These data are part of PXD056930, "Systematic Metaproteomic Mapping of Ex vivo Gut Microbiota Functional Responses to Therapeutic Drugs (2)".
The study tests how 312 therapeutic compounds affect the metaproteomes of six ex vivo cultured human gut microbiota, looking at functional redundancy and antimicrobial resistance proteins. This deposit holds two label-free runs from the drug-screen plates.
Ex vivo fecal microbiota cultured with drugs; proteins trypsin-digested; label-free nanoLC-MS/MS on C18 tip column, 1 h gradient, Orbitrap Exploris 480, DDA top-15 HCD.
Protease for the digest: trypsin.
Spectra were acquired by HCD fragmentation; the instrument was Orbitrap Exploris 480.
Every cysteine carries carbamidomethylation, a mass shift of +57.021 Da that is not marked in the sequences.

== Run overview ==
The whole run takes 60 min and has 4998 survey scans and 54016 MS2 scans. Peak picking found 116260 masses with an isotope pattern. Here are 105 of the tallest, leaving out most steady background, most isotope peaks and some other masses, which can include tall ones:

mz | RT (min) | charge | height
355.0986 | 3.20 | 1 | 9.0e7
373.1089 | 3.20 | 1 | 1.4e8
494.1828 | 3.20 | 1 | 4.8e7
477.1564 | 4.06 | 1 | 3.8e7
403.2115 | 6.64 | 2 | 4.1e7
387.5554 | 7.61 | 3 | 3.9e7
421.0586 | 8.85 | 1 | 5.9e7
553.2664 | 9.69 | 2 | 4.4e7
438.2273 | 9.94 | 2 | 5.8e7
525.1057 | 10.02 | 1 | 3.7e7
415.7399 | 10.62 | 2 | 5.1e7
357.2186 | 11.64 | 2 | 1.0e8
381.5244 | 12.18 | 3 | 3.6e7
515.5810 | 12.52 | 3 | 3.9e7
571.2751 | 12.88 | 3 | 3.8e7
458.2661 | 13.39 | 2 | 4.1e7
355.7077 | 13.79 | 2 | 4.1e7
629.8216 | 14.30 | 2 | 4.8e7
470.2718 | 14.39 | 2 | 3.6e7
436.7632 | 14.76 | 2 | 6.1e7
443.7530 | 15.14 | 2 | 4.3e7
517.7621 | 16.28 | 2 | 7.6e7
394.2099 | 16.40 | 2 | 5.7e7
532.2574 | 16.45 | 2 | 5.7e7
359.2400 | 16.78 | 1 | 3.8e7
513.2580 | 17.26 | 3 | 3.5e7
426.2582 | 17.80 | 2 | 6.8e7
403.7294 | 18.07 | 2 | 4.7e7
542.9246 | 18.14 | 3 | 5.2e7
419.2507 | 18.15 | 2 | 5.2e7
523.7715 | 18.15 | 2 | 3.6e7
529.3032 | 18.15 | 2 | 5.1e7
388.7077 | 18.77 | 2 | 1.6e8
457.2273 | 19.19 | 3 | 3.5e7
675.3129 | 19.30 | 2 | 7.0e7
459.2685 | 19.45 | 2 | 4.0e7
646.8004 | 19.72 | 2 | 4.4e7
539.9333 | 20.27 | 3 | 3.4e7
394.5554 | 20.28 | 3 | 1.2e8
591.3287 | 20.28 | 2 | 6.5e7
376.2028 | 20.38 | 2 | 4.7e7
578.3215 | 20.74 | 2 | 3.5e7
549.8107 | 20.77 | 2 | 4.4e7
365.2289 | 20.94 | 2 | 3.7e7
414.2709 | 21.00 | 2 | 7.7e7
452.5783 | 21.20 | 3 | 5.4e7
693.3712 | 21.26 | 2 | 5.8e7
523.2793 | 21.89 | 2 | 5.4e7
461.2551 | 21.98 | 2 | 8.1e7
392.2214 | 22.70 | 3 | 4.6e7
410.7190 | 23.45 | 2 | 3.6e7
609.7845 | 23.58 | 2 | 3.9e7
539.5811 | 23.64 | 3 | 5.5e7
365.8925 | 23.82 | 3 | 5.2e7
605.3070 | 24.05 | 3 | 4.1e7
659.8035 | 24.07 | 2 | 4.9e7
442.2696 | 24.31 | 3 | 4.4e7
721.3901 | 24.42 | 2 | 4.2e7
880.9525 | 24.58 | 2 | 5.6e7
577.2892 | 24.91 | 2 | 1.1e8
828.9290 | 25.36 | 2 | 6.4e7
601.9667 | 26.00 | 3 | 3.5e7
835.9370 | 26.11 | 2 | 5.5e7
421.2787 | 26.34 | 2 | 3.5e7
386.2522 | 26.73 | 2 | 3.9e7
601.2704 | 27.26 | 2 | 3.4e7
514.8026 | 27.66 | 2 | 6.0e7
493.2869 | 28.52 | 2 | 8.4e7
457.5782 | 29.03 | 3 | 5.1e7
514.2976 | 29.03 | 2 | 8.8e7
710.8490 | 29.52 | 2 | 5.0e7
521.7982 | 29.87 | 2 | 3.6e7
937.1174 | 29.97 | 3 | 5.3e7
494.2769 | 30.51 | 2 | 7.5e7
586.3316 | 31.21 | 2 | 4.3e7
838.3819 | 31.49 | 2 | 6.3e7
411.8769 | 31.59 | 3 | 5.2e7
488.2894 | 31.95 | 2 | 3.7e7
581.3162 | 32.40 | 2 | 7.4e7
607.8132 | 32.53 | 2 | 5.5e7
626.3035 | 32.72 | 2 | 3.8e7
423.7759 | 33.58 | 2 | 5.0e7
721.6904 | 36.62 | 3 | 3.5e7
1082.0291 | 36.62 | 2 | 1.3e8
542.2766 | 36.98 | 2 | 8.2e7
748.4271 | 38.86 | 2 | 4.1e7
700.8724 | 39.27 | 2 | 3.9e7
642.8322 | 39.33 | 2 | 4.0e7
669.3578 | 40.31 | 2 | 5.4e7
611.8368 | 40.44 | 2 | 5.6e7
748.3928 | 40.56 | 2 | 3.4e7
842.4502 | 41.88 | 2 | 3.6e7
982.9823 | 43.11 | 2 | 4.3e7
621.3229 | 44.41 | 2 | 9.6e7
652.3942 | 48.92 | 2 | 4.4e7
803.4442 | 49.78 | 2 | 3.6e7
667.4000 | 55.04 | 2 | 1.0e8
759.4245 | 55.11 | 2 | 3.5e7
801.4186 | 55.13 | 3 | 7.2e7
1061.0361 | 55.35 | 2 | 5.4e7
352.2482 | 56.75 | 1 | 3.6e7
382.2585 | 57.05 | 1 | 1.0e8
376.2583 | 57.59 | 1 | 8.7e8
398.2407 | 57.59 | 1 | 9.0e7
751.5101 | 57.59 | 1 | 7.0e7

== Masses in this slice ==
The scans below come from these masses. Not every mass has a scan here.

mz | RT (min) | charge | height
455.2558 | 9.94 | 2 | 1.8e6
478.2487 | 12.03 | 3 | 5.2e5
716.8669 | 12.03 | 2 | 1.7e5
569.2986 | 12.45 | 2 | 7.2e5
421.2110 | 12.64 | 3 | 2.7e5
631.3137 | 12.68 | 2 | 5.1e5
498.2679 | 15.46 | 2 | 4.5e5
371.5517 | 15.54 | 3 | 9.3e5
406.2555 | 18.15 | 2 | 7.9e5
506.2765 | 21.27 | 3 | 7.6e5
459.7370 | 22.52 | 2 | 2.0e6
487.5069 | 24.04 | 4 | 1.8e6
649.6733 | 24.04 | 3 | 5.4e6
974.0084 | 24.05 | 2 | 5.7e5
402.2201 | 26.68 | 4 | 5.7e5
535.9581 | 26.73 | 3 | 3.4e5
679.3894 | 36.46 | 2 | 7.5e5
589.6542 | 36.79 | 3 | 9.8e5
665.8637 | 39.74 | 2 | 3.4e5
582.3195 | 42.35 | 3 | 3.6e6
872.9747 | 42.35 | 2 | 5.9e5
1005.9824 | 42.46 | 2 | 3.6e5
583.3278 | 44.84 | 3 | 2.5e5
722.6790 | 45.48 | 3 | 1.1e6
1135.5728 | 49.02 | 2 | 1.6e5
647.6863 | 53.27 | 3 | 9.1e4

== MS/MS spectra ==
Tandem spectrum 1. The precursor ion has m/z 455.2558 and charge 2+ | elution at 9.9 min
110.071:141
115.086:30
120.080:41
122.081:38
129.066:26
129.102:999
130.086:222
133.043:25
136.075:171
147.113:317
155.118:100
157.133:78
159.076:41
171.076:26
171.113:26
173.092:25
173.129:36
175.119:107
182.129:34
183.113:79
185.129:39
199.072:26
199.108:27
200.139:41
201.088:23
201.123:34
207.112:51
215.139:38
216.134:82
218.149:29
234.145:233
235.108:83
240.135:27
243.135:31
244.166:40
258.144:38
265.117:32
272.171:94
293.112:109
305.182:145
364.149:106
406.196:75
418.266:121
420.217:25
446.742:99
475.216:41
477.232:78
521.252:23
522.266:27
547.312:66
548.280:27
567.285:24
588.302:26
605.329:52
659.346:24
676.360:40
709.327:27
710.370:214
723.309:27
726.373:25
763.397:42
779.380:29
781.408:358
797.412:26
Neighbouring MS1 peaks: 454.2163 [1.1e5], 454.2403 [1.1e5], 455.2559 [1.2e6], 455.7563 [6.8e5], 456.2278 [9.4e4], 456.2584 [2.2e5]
Fragment matches:
| m/z | ion |
|---|---|
| 147.113 | y1 |
| 234.145 | y2 |
| 305.182 | y3 |
| 418.266 | y4 |
| 547.312 | y5 |
| 710.370 | y6 |
| 781.408 | y7 |
| 200.139 | b2 |
| 605.329 | b5 |
| 676.360 | b6 |
| 763.397 | b7 |
| 129.102 | y1-H2O |
| 130.086 | y1-NH3 |
| 216.134 | y2-H2O |
| 201.123 | y4-NH3++ |
| 182.129 | b2-H2O |
| 183.113 | b2-NH3 |
| 475.216 | b4-NH3 |
| 588.302 | b5-NH3 |
| 659.346 | b6-NH3 |
| 446.742 | prec-NH3++ |
| 157.133 | int. LA-CO |
| 159.076 | int. AS |
| 185.129 | int. LA |
| 207.112 | int. AY-CO |
| 215.139 | int. EL-CO |
| 235.108 | int. AY |
| 243.135 | int. EL |
| 265.117 | int. YE-CO |
| 293.112 | int. YE |
| 364.149 | int. AYE |
| 406.196 | int. YEL |
| 477.232 | int. AYEL |
| 136.075 | imm Y |
Proposed peptides:
  KAYELASK 0.99

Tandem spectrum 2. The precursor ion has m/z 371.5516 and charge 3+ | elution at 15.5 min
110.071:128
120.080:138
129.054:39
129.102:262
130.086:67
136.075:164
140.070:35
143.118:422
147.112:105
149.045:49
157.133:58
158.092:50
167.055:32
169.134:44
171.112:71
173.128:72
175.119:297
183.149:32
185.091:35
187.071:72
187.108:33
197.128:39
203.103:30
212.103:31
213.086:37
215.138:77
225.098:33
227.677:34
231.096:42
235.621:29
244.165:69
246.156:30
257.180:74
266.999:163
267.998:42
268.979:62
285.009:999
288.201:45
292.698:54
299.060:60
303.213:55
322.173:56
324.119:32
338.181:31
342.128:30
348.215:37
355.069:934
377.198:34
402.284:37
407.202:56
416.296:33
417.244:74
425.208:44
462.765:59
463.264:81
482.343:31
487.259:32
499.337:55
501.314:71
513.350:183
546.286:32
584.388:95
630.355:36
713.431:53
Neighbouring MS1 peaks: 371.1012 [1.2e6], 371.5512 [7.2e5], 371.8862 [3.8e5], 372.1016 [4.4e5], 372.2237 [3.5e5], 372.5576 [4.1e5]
Fragment matches:
| m/z | ion |
|---|---|
| 175.119 | y1 |
| 303.213 | y2 |
| 416.296 | y3 |
| 513.350 | y4 |
| 257.180 | y4++ |
| 584.388 | y5 |
| 292.698 | y5++ |
| 713.431 | y6 |
| 171.112 | b2 |
| 158.092 | y1-NH3 |
| 348.215 | y6-H2O++ |
| 462.765 | y8-H2O++ |
| 463.264 | y8-NH3++ |
| 143.118 | a2 |
Proposed peptides:
  GLQTEAPLKR 0.99

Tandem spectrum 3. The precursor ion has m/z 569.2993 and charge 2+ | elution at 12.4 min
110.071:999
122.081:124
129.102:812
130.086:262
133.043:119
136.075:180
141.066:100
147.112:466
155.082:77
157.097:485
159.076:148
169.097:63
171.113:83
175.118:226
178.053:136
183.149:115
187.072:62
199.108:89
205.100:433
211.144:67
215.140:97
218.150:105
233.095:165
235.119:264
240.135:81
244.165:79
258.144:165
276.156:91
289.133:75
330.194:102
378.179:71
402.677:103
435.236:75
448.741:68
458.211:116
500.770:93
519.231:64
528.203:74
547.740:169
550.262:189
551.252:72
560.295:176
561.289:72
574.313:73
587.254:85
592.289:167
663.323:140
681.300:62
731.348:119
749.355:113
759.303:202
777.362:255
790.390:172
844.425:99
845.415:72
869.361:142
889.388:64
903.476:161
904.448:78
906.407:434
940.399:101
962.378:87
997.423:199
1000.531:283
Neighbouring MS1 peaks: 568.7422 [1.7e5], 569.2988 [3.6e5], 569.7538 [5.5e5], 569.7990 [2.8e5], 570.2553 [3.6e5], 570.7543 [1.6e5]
Fragment matches:
| m/z | ion |
|---|---|
| 147.112 | y1 |
| 276.156 | y2 |
| 574.313 | y5 |
| 790.390 | y7 |
| 903.476 | y8 |
| 1000.531 | y9 |
| 500.770 | y9++ |
| 235.119 | b2 |
| 749.355 | b7 |
| 129.102 | y1-H2O |
| 130.086 | y1-NH3 |
| 258.144 | y2-H2O |
| 330.194 | b3-H2O |
| 731.348 | b7-H2O |
| 844.425 | b8-H2O |
| 845.415 | b8-NH3 |
| 560.295 | prec-H2O++ |
| 110.071 | imm H |
Proposed peptides:
  HPLTDQGIEK 0.99
Apparently also in the isolation window: TMENASCAVR, charge 2, m/z 569.75; its peaks: y1 175.118, b2 233.095, y5 592.289, y6 663.323, y7 777.362, y8 906.407

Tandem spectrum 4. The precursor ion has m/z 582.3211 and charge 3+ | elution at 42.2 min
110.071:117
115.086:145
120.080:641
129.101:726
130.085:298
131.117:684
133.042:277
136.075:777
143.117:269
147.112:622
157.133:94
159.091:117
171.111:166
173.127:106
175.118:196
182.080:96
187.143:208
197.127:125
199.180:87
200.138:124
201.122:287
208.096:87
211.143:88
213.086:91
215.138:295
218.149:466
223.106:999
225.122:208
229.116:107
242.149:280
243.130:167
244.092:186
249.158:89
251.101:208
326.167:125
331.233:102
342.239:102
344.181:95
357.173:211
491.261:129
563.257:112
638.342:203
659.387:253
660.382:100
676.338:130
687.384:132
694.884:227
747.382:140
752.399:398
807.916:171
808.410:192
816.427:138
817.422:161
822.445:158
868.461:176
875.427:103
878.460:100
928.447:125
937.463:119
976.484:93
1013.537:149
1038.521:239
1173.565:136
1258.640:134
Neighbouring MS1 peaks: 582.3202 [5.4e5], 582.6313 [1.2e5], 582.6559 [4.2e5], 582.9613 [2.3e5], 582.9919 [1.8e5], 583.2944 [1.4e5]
Fragment matches:
| m/z | ion |
|---|---|
| 147.112 | y1 |
| 218.149 | y2 |
| 331.233 | y3 |
| 491.261 | y4 |
| 687.384 | y6 |
| 638.342 | y11++ |
| 694.884 | y12++ |
| 752.399 | y13++ |
| 816.427 | y14++ |
| 242.149 | b2 |
| 357.173 | b3 |
| 129.101 | y1-H2O |
| 130.085 | y1-NH3 |
| 200.138 | y2-H2O |
| 201.122 | y2-NH3 |
| 807.916 | y14-NH3++ |
| 225.122 | b2-NH3 |
| 928.447 | b8-NH3 |
| 120.080 | imm F |
| 133.042 | imm C(cam) |
Proposed peptides:
  LQDLGFDRLPVCIAK 0.99

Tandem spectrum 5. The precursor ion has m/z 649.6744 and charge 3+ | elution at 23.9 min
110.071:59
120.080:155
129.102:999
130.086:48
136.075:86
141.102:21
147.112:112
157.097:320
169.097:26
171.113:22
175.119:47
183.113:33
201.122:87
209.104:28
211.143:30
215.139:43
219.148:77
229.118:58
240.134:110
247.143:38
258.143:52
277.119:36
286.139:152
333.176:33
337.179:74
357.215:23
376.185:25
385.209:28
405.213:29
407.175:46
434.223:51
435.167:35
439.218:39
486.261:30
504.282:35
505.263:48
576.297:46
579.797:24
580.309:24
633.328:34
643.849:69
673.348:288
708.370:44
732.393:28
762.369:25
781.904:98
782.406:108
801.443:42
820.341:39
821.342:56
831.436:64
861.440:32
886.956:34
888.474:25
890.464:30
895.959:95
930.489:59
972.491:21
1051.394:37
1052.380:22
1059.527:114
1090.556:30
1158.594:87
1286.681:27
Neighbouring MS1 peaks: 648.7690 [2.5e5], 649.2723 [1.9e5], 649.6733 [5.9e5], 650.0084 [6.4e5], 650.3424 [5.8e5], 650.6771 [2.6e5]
Fragment matches:
| m/z | ion |
|---|---|
| 147.112 | y1 |
| 333.176 | y3 |
| 434.223 | y4 |
| 505.263 | y5 |
| 576.297 | y6 |
| 673.348 | y7 |
| 337.179 | y7++ |
| 801.443 | y8 |
| 930.489 | y9 |
| 1059.527 | y10 |
| 1158.594 | y11 |
| 579.797 | y11++ |
| 1286.681 | y12 |
| 643.849 | y12++ |
| 708.370 | y13++ |
| 781.904 | y14++ |
| 831.436 | y15++ |
| 895.959 | y16++ |
| 157.097 | b2 |
| 286.139 | b3 |
| 385.209 | b4 |
| 888.474 | b8 |
| 130.086 | y1-NH3 |
| 209.104 | y4-NH3++ |
| 886.956 | y16-H2O++ |
| 129.102 | a2 |
| 258.143 | a3 |
| 141.102 | int. PA-CO |
| 169.097 | int. PA |
| 201.122 | int. VE-CO |
| 219.148 | int. VF-CO |
| 229.118 | int. VE |
| 240.134 | int. PAA |
| 247.143 | int. VF |
| 277.119 | int. FE |
| 376.185 | int. EVF |
| 405.213 | int. FEK |
| 504.282 | int. VFEK |
| 120.080 | imm F |
| 782.406 | y14++ iso1 |
Proposed peptides:
  GVEVFEKVEEKPAATGEK 0.99

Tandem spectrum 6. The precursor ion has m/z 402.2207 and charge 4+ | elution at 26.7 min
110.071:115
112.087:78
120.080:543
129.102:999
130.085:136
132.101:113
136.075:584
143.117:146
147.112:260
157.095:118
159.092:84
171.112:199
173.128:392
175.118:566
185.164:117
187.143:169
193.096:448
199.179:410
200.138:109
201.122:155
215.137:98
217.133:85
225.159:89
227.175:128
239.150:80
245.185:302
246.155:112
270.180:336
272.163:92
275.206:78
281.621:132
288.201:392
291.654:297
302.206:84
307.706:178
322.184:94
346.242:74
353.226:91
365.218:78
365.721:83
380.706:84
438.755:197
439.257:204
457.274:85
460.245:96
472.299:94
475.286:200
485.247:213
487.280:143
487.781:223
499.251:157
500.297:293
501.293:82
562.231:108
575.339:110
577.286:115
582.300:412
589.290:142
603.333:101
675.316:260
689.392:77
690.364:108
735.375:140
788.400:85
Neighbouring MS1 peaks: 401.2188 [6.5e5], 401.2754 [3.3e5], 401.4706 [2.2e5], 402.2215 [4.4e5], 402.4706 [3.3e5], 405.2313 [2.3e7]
Fragment matches:
| m/z | ion |
|---|---|
| 147.112 | y1 |
| 275.206 | y2 |
| 346.242 | y3 |
| 475.286 | y4 |
| 562.231 | b5 |
| 281.621 | b5++ |
| 675.316 | b6 |
| 788.400 | b7 |
| 129.102 | y1-H2O |
| 130.085 | y1-NH3 |
| 457.274 | y4-H2O |
| 110.071 | imm H |
Proposed peptides:
  THHADLIETIEAKK 0.90

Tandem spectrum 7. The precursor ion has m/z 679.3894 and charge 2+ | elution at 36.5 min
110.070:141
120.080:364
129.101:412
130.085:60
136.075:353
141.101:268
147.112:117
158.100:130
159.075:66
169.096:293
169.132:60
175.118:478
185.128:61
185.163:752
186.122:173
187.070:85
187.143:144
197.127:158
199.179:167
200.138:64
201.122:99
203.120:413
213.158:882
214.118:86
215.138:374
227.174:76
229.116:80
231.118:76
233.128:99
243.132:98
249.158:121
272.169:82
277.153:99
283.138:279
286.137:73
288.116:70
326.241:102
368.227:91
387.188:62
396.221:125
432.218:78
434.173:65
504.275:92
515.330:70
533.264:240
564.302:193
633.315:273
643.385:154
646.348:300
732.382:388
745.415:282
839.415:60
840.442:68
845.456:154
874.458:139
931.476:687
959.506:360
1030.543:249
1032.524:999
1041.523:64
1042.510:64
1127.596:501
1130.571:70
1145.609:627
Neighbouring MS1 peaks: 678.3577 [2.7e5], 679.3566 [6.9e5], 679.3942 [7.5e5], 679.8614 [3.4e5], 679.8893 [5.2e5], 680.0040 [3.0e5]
Fragment matches:
| m/z | ion |
|---|---|
| 175.118 | y1 |
| 432.218 | y4 |
| 533.264 | y5 |
| 646.348 | y6 |
| 745.415 | y7 |
| 874.458 | y8 |
| 931.476 | y9 |
| 1032.524 | y10 |
| 1145.609 | y11 |
| 213.158 | b2 |
| 326.241 | b3 |
| 1127.596 | y11-H2O |
| 564.302 | y11-H2O++ |
| 185.163 | a2 |
| 159.075 | int. TG |
| 187.070 | int. GE |
| 187.143 | int. LT-CO |
| 197.127 | int. LT-H2O |
| 199.179 | int. LL-CO |
| 201.122 | int. EV-CO |
| 215.138 | int. LT |
| 227.174 | int. LL |
| 229.116 | int. EV |
| 286.137 | int. GEV |
| 288.116 | int. TGE |
| 387.188 | int. TGEV |
Proposed peptides:
  VLLTGEVLTAADR 0.99

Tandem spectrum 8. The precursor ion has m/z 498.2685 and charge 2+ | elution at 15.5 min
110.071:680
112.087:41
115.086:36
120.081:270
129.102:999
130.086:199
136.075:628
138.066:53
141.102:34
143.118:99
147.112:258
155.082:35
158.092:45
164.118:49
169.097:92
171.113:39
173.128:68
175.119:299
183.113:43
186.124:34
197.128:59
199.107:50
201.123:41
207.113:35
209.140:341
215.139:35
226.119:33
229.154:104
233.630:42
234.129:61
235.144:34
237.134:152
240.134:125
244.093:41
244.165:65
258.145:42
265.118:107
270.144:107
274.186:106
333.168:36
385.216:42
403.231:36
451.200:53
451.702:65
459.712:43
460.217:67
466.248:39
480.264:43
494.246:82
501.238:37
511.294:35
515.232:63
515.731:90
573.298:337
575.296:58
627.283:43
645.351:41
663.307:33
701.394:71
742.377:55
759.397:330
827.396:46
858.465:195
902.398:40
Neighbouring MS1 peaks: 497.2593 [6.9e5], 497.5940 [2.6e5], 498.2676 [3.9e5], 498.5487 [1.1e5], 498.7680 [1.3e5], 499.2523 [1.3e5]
Fragment matches:
| m/z | ion |
|---|---|
| 175.119 | y1 |
| 274.186 | y2 |
| 403.231 | y3 |
| 645.351 | y5 |
| 759.397 | y6 |
| 858.465 | y7 |
| 237.134 | b2 |
| 158.092 | y1-NH3 |
| 385.216 | y3-H2O |
| 742.377 | y6-NH3 |
| 333.168 | b3-H2O |
| 575.296 | b5-H2O |
| 209.140 | a2 |
| 110.071 | imm H |
| 112.087 | imm R-NH3 |
Proposed peptides:
  HVNIEEVR 0.99

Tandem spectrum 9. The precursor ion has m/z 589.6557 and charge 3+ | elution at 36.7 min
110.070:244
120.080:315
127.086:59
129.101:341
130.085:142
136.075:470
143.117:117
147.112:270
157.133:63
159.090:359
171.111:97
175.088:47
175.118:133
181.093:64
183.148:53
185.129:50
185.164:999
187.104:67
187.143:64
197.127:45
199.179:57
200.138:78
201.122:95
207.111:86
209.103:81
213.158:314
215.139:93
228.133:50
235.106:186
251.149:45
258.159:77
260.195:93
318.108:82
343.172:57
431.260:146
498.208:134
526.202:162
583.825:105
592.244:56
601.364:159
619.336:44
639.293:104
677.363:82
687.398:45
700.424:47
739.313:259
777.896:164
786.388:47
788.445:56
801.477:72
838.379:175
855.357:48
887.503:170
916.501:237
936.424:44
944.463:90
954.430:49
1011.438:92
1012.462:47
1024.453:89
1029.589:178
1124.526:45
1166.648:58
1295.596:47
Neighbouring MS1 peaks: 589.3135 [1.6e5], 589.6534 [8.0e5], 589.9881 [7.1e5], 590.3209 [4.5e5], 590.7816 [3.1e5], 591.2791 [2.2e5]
Fragment matches:
| m/z | ion |
|---|---|
| 147.112 | y1 |
| 260.195 | y2 |
| 431.260 | y4 |
| 601.364 | y6 |
| 700.424 | y7 |
| 801.477 | y8 |
| 916.501 | y9 |
| 1029.589 | y10 |
| 1166.648 | y11 |
| 583.825 | y11++ |
| 777.896 | y15++ |
| 213.158 | b2 |
| 129.101 | y1-H2O |
| 130.085 | y1-NH3 |
| 185.164 | a2 |
| 228.133 | int. GIG |
| 318.108 | int. AMD |
| 110.070 | imm H |
Proposed peptides:
  LVAMDAHIDTVGIGNIK 0.99

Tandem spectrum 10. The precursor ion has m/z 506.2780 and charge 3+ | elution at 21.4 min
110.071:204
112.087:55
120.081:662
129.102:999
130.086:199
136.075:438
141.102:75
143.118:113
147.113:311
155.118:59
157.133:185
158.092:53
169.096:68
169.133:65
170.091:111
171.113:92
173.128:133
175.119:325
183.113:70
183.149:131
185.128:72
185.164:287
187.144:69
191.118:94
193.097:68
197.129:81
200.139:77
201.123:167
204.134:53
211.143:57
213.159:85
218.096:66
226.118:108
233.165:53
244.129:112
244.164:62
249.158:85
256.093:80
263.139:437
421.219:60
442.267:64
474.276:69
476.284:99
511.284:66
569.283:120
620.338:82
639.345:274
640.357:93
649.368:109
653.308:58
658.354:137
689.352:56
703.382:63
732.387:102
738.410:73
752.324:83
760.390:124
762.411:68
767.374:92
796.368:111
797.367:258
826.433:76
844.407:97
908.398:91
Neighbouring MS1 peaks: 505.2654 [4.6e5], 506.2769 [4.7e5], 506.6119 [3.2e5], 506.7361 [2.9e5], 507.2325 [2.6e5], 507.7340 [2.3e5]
Fragment matches:
| m/z | ion |
|---|---|
| 147.113 | y1 |
| 689.352 | y6 |
| 760.390 | y7 |
| 244.129 | b2 |
| 511.284 | b5 |
| 658.354 | b6 |
| 129.102 | y1-H2O |
| 130.086 | y1-NH3 |
| 226.118 | b2-H2O |
| 120.081 | imm F |
Proposed peptides:
  KDPLGFVANNKADK 0.85

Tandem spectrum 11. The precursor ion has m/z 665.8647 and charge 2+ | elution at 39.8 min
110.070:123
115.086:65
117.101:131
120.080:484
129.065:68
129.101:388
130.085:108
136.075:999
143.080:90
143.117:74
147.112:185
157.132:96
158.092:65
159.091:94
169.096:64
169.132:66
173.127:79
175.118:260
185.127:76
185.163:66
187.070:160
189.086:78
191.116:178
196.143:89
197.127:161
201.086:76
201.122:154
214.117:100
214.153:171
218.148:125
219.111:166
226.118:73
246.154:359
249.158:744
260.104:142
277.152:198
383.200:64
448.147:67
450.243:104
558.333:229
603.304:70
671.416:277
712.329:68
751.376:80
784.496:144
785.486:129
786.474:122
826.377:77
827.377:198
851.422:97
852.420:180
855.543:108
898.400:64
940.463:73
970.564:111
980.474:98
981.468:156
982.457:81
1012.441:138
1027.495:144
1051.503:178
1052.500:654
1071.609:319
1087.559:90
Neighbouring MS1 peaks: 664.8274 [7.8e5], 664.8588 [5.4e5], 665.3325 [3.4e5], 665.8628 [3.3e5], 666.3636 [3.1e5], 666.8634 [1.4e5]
Fragment matches:
| m/z | ion |
|---|---|
| 175.118 | y1 |
| 558.333 | y5 |
| 671.416 | y6 |
| 784.496 | y7 |
| 855.543 | y8 |
| 970.564 | y9 |
| 1071.609 | y10 |
| 260.104 | b2 |
| 158.092 | y1-NH3 |
Proposed peptides:
  VCTDAILGVINR 0.99

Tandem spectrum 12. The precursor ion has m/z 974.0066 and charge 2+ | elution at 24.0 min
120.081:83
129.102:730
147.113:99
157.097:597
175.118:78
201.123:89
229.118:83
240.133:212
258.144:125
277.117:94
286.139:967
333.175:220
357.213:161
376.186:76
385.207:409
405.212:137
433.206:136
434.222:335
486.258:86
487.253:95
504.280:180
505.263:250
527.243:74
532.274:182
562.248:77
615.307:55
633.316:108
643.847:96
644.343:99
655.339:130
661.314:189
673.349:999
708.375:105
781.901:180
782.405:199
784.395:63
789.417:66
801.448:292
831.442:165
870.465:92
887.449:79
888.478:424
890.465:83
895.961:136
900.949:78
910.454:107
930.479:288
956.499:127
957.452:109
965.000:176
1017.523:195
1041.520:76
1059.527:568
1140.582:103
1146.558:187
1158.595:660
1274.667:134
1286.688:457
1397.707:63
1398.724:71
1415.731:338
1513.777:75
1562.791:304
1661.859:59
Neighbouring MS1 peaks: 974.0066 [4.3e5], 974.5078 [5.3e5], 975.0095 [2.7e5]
The same neutral mass as scan 5, in a different charge state and at about the same time. The peaks in common include scan 5's y10, y11, y12, y12++, y13++, y14++, y15++ and y16++.
Fragment matches:
| m/z | ion |
|---|---|
| 147.113 | y1 |
| 333.175 | y3 |
| 434.222 | y4 |
| 505.263 | y5 |
| 673.349 | y7 |
| 801.448 | y8 |
| 930.479 | y9 |
| 1059.527 | y10 |
| 1158.595 | y11 |
| 1286.688 | y12 |
| 643.847 | y12++ |
| 1415.731 | y13 |
| 708.375 | y13++ |
| 1562.791 | y14 |
| 781.901 | y14++ |
| 1661.859 | y15 |
| 831.442 | y15++ |
| 895.961 | y16++ |
| 157.097 | b2 |
| 286.139 | b3 |
| 385.207 | b4 |
| 532.274 | b5 |
| 661.314 | b6 |
| 789.417 | b7 |
| 888.478 | b8 |
| 1017.523 | b9 |
| 1146.558 | b10 |
| 1274.667 | b11 |
| 1513.777 | b14 |
| 900.949 | b17++ |
| 487.253 | y5-H2O |
| 655.339 | y7-H2O |
| 1041.520 | y10-H2O |
| 1140.582 | y11-H2O |
| 1397.707 | y13-H2O |
| 1398.724 | y13-NH3 |
| 887.449 | y16-NH3++ |
| 870.465 | b8-H2O |
| 129.102 | a2 |
| 258.144 | a3 |
| 357.213 | a4 |
| 504.280 | a5 |
| 633.316 | a6 |
| 965.000 | prec-H2O++ |
| 201.123 | int. VE-CO |
| 229.118 | int. VE |
| 240.133 | int. PAA |
| 277.117 | int. FE |
| 376.186 | int. EVF |
| 405.212 | int. FEK |
| 527.243 | int. PAATGE |
| 120.081 | imm F |
| 644.343 | y12++ iso1 |
| 782.405 | y14++ iso1 |
Proposed peptides:
  GVEVFEKVEEKPAATGEK 0.99

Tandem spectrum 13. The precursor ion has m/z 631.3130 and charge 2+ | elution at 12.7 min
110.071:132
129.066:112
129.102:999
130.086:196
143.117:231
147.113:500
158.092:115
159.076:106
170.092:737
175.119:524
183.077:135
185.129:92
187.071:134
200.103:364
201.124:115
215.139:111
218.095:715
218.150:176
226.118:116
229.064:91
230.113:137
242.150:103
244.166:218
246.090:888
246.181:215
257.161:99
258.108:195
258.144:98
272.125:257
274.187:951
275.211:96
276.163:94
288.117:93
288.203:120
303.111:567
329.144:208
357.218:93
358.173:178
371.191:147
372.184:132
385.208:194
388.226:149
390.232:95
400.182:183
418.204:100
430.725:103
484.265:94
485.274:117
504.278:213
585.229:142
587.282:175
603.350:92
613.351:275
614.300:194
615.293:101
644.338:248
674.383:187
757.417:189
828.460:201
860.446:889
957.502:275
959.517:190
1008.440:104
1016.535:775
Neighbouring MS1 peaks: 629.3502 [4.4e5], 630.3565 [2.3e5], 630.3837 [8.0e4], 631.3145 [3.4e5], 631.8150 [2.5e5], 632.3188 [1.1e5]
Fragment matches:
| m/z | ion |
|---|---|
| 147.113 | y1 |
| 275.211 | y2 |
| 390.232 | y3 |
| 504.278 | y4 |
| 603.350 | y5 |
| 674.383 | y6 |
| 860.446 | y8 |
| 430.725 | y8++ |
| 959.517 | y9 |
| 1016.535 | y10 |
| 246.090 | b2 |
| 303.111 | b3 |
| 129.102 | y1-H2O |
| 130.086 | y1-NH3 |
| 229.064 | b2-NH3 |
| 218.095 | a2 |
| 258.108 | int. GEA |
| 329.144 | int. VND |
| 358.173 | int. NDK |
| 400.182 | int. AVND |
Proposed peptides:
  NMGVGEAVNDKK 0.99

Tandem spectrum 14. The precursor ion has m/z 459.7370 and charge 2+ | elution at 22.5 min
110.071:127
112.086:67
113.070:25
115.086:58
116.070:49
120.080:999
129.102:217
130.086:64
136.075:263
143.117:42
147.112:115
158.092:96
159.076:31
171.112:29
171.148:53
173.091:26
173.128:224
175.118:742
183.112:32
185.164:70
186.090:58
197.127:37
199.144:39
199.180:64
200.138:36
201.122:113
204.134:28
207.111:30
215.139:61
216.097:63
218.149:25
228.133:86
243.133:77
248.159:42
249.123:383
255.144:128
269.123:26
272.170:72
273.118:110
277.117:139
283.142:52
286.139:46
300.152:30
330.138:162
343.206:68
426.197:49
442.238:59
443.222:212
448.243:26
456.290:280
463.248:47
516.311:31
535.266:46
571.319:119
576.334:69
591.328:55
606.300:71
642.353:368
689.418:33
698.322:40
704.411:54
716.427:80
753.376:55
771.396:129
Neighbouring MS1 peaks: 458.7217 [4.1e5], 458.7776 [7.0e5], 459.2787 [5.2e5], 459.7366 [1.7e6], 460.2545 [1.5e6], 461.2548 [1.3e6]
Fragment matches:
| m/z | ion |
|---|---|
| 175.118 | y1 |
| 272.170 | y2 |
| 343.206 | y3 |
| 456.290 | y4 |
| 571.319 | y5 |
| 642.353 | y6 |
| 771.396 | y7 |
| 277.117 | b2 |
| 158.092 | y1-NH3 |
| 255.144 | y2-NH3 |
| 249.123 | a2 |
| 300.152 | int. ADL |
| 112.086 | imm R-NH3 |
| 120.080 | imm F |
Proposed peptides:
  FEADLAPR 0.99

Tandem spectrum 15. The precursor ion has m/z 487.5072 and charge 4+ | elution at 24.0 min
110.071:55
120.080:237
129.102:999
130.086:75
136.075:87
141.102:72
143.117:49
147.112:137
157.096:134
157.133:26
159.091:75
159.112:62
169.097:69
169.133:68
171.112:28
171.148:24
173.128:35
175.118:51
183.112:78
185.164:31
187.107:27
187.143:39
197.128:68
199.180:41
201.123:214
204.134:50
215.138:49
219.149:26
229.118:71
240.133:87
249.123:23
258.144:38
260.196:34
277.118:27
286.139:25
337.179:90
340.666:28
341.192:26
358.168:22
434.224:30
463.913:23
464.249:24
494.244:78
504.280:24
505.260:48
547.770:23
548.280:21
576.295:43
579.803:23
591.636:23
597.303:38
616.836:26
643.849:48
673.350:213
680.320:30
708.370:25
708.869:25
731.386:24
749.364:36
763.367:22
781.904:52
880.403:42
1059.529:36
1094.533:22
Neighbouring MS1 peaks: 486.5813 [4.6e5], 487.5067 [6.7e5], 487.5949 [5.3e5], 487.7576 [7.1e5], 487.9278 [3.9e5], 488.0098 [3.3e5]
Same neutral mass as scan 12, in a different charge state and at about the same time. The peaks in common include that scan's y1, y4, y5, y7, y10, y12++, y13++ and y14++.
Fragment matches:
| m/z | ion |
|---|---|
| 147.112 | y1 |
| 434.224 | y4 |
| 505.260 | y5 |
| 576.295 | y6 |
| 673.350 | y7 |
| 337.179 | y7++ |
| 1059.529 | y10 |
| 579.803 | y11++ |
| 643.849 | y12++ |
| 708.370 | y13++ |
| 781.904 | y14++ |
| 157.096 | b2 |
| 286.139 | b3 |
| 130.086 | y1-NH3 |
| 129.102 | a2 |
| 258.144 | a3 |
| 201.123 | int. VE-CO |
| 229.118 | int. VE |
| 240.133 | int. PAA |
| 249.123 | int. FE-CO |
| 277.118 | int. FE |
| 504.280 | int. VFEK |
| 120.080 | imm F |
| 708.869 | y13++ iso1 |
Proposed peptides:
  GVEVFEKVEEKPAATGEK 0.99
Apparently also in the isolation window: APVVTIMGHVDHGK, charge 3, m/z 487.59; its peaks: b2 169.097, y2 204.134, y3 341.192, y7 749.364, y8 880.403, y10 1094.533

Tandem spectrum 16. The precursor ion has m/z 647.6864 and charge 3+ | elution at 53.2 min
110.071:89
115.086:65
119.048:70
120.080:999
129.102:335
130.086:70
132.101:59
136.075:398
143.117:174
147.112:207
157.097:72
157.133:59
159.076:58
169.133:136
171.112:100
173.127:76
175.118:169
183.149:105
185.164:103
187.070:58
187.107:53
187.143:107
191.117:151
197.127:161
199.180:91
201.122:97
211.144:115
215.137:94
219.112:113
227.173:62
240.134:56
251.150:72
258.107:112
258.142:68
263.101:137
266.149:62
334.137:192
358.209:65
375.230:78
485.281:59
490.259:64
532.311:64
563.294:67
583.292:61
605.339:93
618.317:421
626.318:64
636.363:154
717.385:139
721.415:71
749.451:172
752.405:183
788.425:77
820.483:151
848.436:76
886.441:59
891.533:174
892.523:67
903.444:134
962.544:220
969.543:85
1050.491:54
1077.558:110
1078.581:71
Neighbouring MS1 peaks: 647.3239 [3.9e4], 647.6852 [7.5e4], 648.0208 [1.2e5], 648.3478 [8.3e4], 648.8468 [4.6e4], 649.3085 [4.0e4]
Fragment matches:
| m/z | ion |
|---|---|
| 147.112 | y1 |
| 490.259 | y4 |
| 618.317 | y6 |
| 717.385 | y7 |
| 788.425 | y8 |
| 903.444 | y9 |
| 197.127 | b2 |
| 636.363 | b7 |
| 749.451 | b8 |
| 820.483 | b9 |
| 891.533 | b10 |
| 129.102 | y1-H2O |
| 130.086 | y1-NH3 |
| 258.142 | y2-NH3 |
| 358.209 | y3-H2O |
| 169.133 | a2 |
| 266.149 | int. PPA |
| 334.137 | int. AFD |
| 120.080 | imm F |
Proposed peptides:
  VPPATGLLAAFDAVGANTQK 0.99

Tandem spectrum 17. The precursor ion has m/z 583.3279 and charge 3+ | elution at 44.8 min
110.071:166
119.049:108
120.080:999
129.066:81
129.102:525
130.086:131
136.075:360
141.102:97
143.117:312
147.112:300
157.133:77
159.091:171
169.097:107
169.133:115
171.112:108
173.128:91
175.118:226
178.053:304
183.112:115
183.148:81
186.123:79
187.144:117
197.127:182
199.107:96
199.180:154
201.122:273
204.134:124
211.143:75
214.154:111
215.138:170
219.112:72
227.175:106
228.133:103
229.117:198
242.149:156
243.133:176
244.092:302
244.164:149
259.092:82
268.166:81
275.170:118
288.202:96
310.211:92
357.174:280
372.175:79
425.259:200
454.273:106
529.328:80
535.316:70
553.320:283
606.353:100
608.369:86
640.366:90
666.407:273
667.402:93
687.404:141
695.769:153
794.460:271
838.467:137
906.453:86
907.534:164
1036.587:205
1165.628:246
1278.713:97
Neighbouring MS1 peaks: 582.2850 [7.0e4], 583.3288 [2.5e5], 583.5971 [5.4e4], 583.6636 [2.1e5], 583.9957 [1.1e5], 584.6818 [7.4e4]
Fragment matches:
| m/z | ion |
|---|---|
| 175.118 | y1 |
| 288.202 | y2 |
| 425.259 | y3 |
| 553.320 | y4 |
| 666.407 | y5 |
| 794.460 | y6 |
| 907.534 | y7 |
| 454.273 | y7++ |
| 1036.587 | y8 |
| 1165.628 | y9 |
| 1278.713 | y10 |
| 229.117 | b2 |
| 357.174 | b3 |
| 687.404 | y11-H2O++ |
| 201.122 | a2 |
| 372.175 | int. LEE |
| 110.071 | imm H |
Proposed peptides:
  LDQLLEELQIQHLR 0.99

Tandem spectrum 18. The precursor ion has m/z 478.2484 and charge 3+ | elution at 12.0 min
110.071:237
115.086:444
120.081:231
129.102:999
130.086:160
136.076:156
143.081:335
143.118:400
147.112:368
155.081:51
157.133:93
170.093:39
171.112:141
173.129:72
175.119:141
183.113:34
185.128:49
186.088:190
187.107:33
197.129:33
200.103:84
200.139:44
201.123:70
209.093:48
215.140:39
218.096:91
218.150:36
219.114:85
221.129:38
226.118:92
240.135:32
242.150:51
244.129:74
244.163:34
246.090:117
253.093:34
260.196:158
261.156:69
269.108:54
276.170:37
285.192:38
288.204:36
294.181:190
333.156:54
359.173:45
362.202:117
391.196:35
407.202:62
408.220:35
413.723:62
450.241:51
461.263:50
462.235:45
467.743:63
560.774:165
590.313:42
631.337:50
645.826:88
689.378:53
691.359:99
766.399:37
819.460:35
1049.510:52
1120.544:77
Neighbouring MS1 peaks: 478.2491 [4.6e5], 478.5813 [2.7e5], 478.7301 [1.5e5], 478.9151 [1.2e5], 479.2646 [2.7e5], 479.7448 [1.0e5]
Fragment matches:
| m/z | ion |
|---|---|
| 147.112 | y1 |
| 261.156 | y2 |
| 362.202 | y3 |
| 590.313 | y5 |
| 691.359 | y6 |
| 819.460 | y7 |
| 467.743 | y8++ |
| 1049.510 | y9 |
| 1120.544 | y10 |
| 560.774 | y10++ |
| 645.826 | y12++ |
| 143.081 | b2 |
| 200.103 | b3 |
| 129.102 | y1-H2O |
| 130.086 | y1-NH3 |
| 244.129 | y2-NH3 |
| 115.086 | a2 |
| 242.150 | int. AGI |
Proposed peptides:
  AAGIADDKTEVTNK 0.99

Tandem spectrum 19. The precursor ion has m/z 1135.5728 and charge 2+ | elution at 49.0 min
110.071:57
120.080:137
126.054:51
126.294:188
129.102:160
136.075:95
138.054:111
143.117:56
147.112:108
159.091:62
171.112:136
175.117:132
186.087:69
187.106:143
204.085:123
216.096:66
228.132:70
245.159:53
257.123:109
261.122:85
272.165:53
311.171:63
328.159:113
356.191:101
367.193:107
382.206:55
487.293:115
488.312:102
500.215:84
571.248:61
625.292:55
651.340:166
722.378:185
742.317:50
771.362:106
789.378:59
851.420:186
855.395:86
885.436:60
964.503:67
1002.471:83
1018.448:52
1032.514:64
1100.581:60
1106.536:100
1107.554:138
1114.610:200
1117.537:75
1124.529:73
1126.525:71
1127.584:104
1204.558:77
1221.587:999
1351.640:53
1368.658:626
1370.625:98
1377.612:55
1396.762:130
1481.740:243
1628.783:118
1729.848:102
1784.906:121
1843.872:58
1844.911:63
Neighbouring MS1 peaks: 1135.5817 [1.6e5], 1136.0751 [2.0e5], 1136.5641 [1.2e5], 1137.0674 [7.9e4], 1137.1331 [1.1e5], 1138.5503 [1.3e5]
Fragment matches:
| m/z | ion |
|---|---|
| 147.112 | y1 |
| 367.193 | y3 |
| 651.340 | y6 |
| 722.378 | y7 |
| 851.420 | y8 |
| 964.503 | y9 |
| 1124.529 | y10 |
| 1221.587 | y11 |
| 1368.658 | y12 |
| 1481.740 | y13 |
| 1628.783 | y14 |
| 1729.848 | y15 |
| 1843.872 | y16 |
| 171.112 | b2 |
| 228.132 | b3 |
| 356.191 | b4 |
| 789.378 | b8 |
| 129.102 | y1-H2O |
| 1106.536 | y10-H2O |
| 1204.558 | y11-NH3 |
| 1351.640 | y12-NH3 |
| 625.292 | b7-NH3 |
| 771.362 | b8-H2O |
| 885.436 | b9-NH3 |
| 1032.514 | b10-NH3 |
| 143.117 | a2 |
| 186.087 | int. GQ |
| 216.096 | int. NT |
| 257.123 | int. AGQ |
| 328.159 | int. AGQA |
| 500.215 | int. PCIE |
| 571.248 | int. PCIEA |
| 120.080 | imm F |
| 136.075 | imm Y |
Proposed peptides:
  VAGQANTFIFPCIEAGNIGYK 0.99

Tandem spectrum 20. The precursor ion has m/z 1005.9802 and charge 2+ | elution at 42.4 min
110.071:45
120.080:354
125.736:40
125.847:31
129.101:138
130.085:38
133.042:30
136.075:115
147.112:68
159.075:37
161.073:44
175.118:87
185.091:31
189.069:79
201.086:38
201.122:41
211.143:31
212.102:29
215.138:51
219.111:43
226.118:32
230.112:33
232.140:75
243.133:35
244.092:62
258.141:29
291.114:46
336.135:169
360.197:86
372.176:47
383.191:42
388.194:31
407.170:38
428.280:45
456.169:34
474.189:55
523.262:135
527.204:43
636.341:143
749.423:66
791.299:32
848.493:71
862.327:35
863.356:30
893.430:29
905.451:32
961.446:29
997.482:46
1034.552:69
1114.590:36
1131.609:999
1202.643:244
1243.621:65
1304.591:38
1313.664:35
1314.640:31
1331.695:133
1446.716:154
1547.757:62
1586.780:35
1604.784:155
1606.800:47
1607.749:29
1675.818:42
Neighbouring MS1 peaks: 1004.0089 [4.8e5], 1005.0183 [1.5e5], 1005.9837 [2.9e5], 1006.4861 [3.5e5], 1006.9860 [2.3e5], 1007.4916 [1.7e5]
Fragment matches:
| m/z | ion |
|---|---|
| 175.118 | y1 |
| 232.140 | y2 |
| 360.197 | y3 |
| 523.262 | y4 |
| 636.341 | y5 |
| 749.423 | y6 |
| 848.493 | y7 |
| 1034.552 | y9 |
| 1131.609 | y10 |
| 1202.643 | y11 |
| 1331.695 | y12 |
| 1446.716 | y13 |
| 1547.757 | y14 |
| 1604.784 | y15 |
| 1675.818 | y16 |
| 189.069 | b2 |
| 336.135 | b3 |
| 407.170 | b4 |
| 1114.590 | y10-NH3 |
| 1313.664 | y12-H2O |
| 1586.780 | y15-H2O |
| 791.299 | b8-H2O |
| 862.327 | b9-H2O |
| 161.073 | a2 |
| 159.075 | int. GT |
| 201.086 | int. EA |
| 212.102 | int. AGT-H2O |
| 219.111 | int. FA |
| 226.118 | int. APG |
| 230.112 | int. AGT |
| 383.191 | int. PGEV |
| 120.080 | imm F |
| 136.075 | imm Y |
Proposed peptides:
  GMFAGTDEAPGEVILYQGR 0.99

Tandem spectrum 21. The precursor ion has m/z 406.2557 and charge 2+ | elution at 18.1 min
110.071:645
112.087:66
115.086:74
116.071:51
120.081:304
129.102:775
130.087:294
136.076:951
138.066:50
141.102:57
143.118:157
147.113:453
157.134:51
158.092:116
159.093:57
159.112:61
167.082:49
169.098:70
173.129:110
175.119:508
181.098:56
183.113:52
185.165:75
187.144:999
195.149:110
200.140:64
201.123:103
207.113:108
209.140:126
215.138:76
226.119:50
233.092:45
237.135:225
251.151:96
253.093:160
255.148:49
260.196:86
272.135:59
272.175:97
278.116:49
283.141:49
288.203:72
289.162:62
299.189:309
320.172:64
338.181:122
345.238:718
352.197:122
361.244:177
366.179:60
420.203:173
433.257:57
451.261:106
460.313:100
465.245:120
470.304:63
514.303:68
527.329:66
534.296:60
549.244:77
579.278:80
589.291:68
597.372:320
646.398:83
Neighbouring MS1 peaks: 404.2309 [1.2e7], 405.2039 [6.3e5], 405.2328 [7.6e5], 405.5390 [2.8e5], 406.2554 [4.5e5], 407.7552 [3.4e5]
Fragment matches:
| m/z | ion |
|---|---|
| 147.113 | y1 |
| 260.196 | y2 |
| 361.244 | y3 |
| 460.313 | y4 |
| 597.372 | y5 |
| 299.189 | y5++ |
| 215.138 | b2 |
| 352.197 | b3 |
| 451.261 | b4 |
| 129.102 | y1-H2O |
| 130.087 | y1-NH3 |
| 433.257 | b4-H2O |
| 187.144 | a2 |
| 320.172 | int. HVT-H2O |
| 338.181 | int. HVT |
| 110.071 | imm H |
Proposed peptides:
  TIHVTLK 0.95

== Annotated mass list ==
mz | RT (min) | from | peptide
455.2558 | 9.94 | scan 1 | KAYELASK
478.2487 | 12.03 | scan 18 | AAGIADDKTEVTNK
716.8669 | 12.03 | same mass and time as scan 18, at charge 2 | AAGIADDKTEVTNK
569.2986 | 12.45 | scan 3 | HPLTDQGIEK
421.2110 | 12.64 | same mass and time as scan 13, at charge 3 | NMGVGEAVNDKK
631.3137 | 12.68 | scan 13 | NMGVGEAVNDKK
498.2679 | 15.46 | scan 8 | HVNIEEVR
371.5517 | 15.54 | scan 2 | GLQTEAPLKR
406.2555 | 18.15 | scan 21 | TIHVTLK
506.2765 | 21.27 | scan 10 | KDPLGFVANNKADK
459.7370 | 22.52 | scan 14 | FEADLAPR
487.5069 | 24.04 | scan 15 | GVEVFEKVEEKPAATGEK
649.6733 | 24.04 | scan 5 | GVEVFEKVEEKPAATGEK
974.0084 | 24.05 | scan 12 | GVEVFEKVEEKPAATGEK
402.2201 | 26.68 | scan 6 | THHADLIETIEAKK
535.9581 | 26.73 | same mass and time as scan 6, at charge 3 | THHADLIETIEAKK
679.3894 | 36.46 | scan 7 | VLLTGEVLTAADR
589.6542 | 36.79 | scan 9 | LVAMDAHIDTVGIGNIK
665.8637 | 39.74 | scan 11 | VCTDAILGVINR
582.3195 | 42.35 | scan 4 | LQDLGFDRLPVCIAK
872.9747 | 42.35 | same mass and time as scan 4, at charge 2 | LQDLGFDRLPVCIAK
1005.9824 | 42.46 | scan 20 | GMFAGTDEAPGEVILYQGR
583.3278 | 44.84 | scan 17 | LDQLLEELQIQHLR
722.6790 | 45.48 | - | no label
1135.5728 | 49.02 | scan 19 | VAGQANTFIFPCIEAGNIGYK
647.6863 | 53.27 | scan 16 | VPPATGLLAAFDAVGANTQK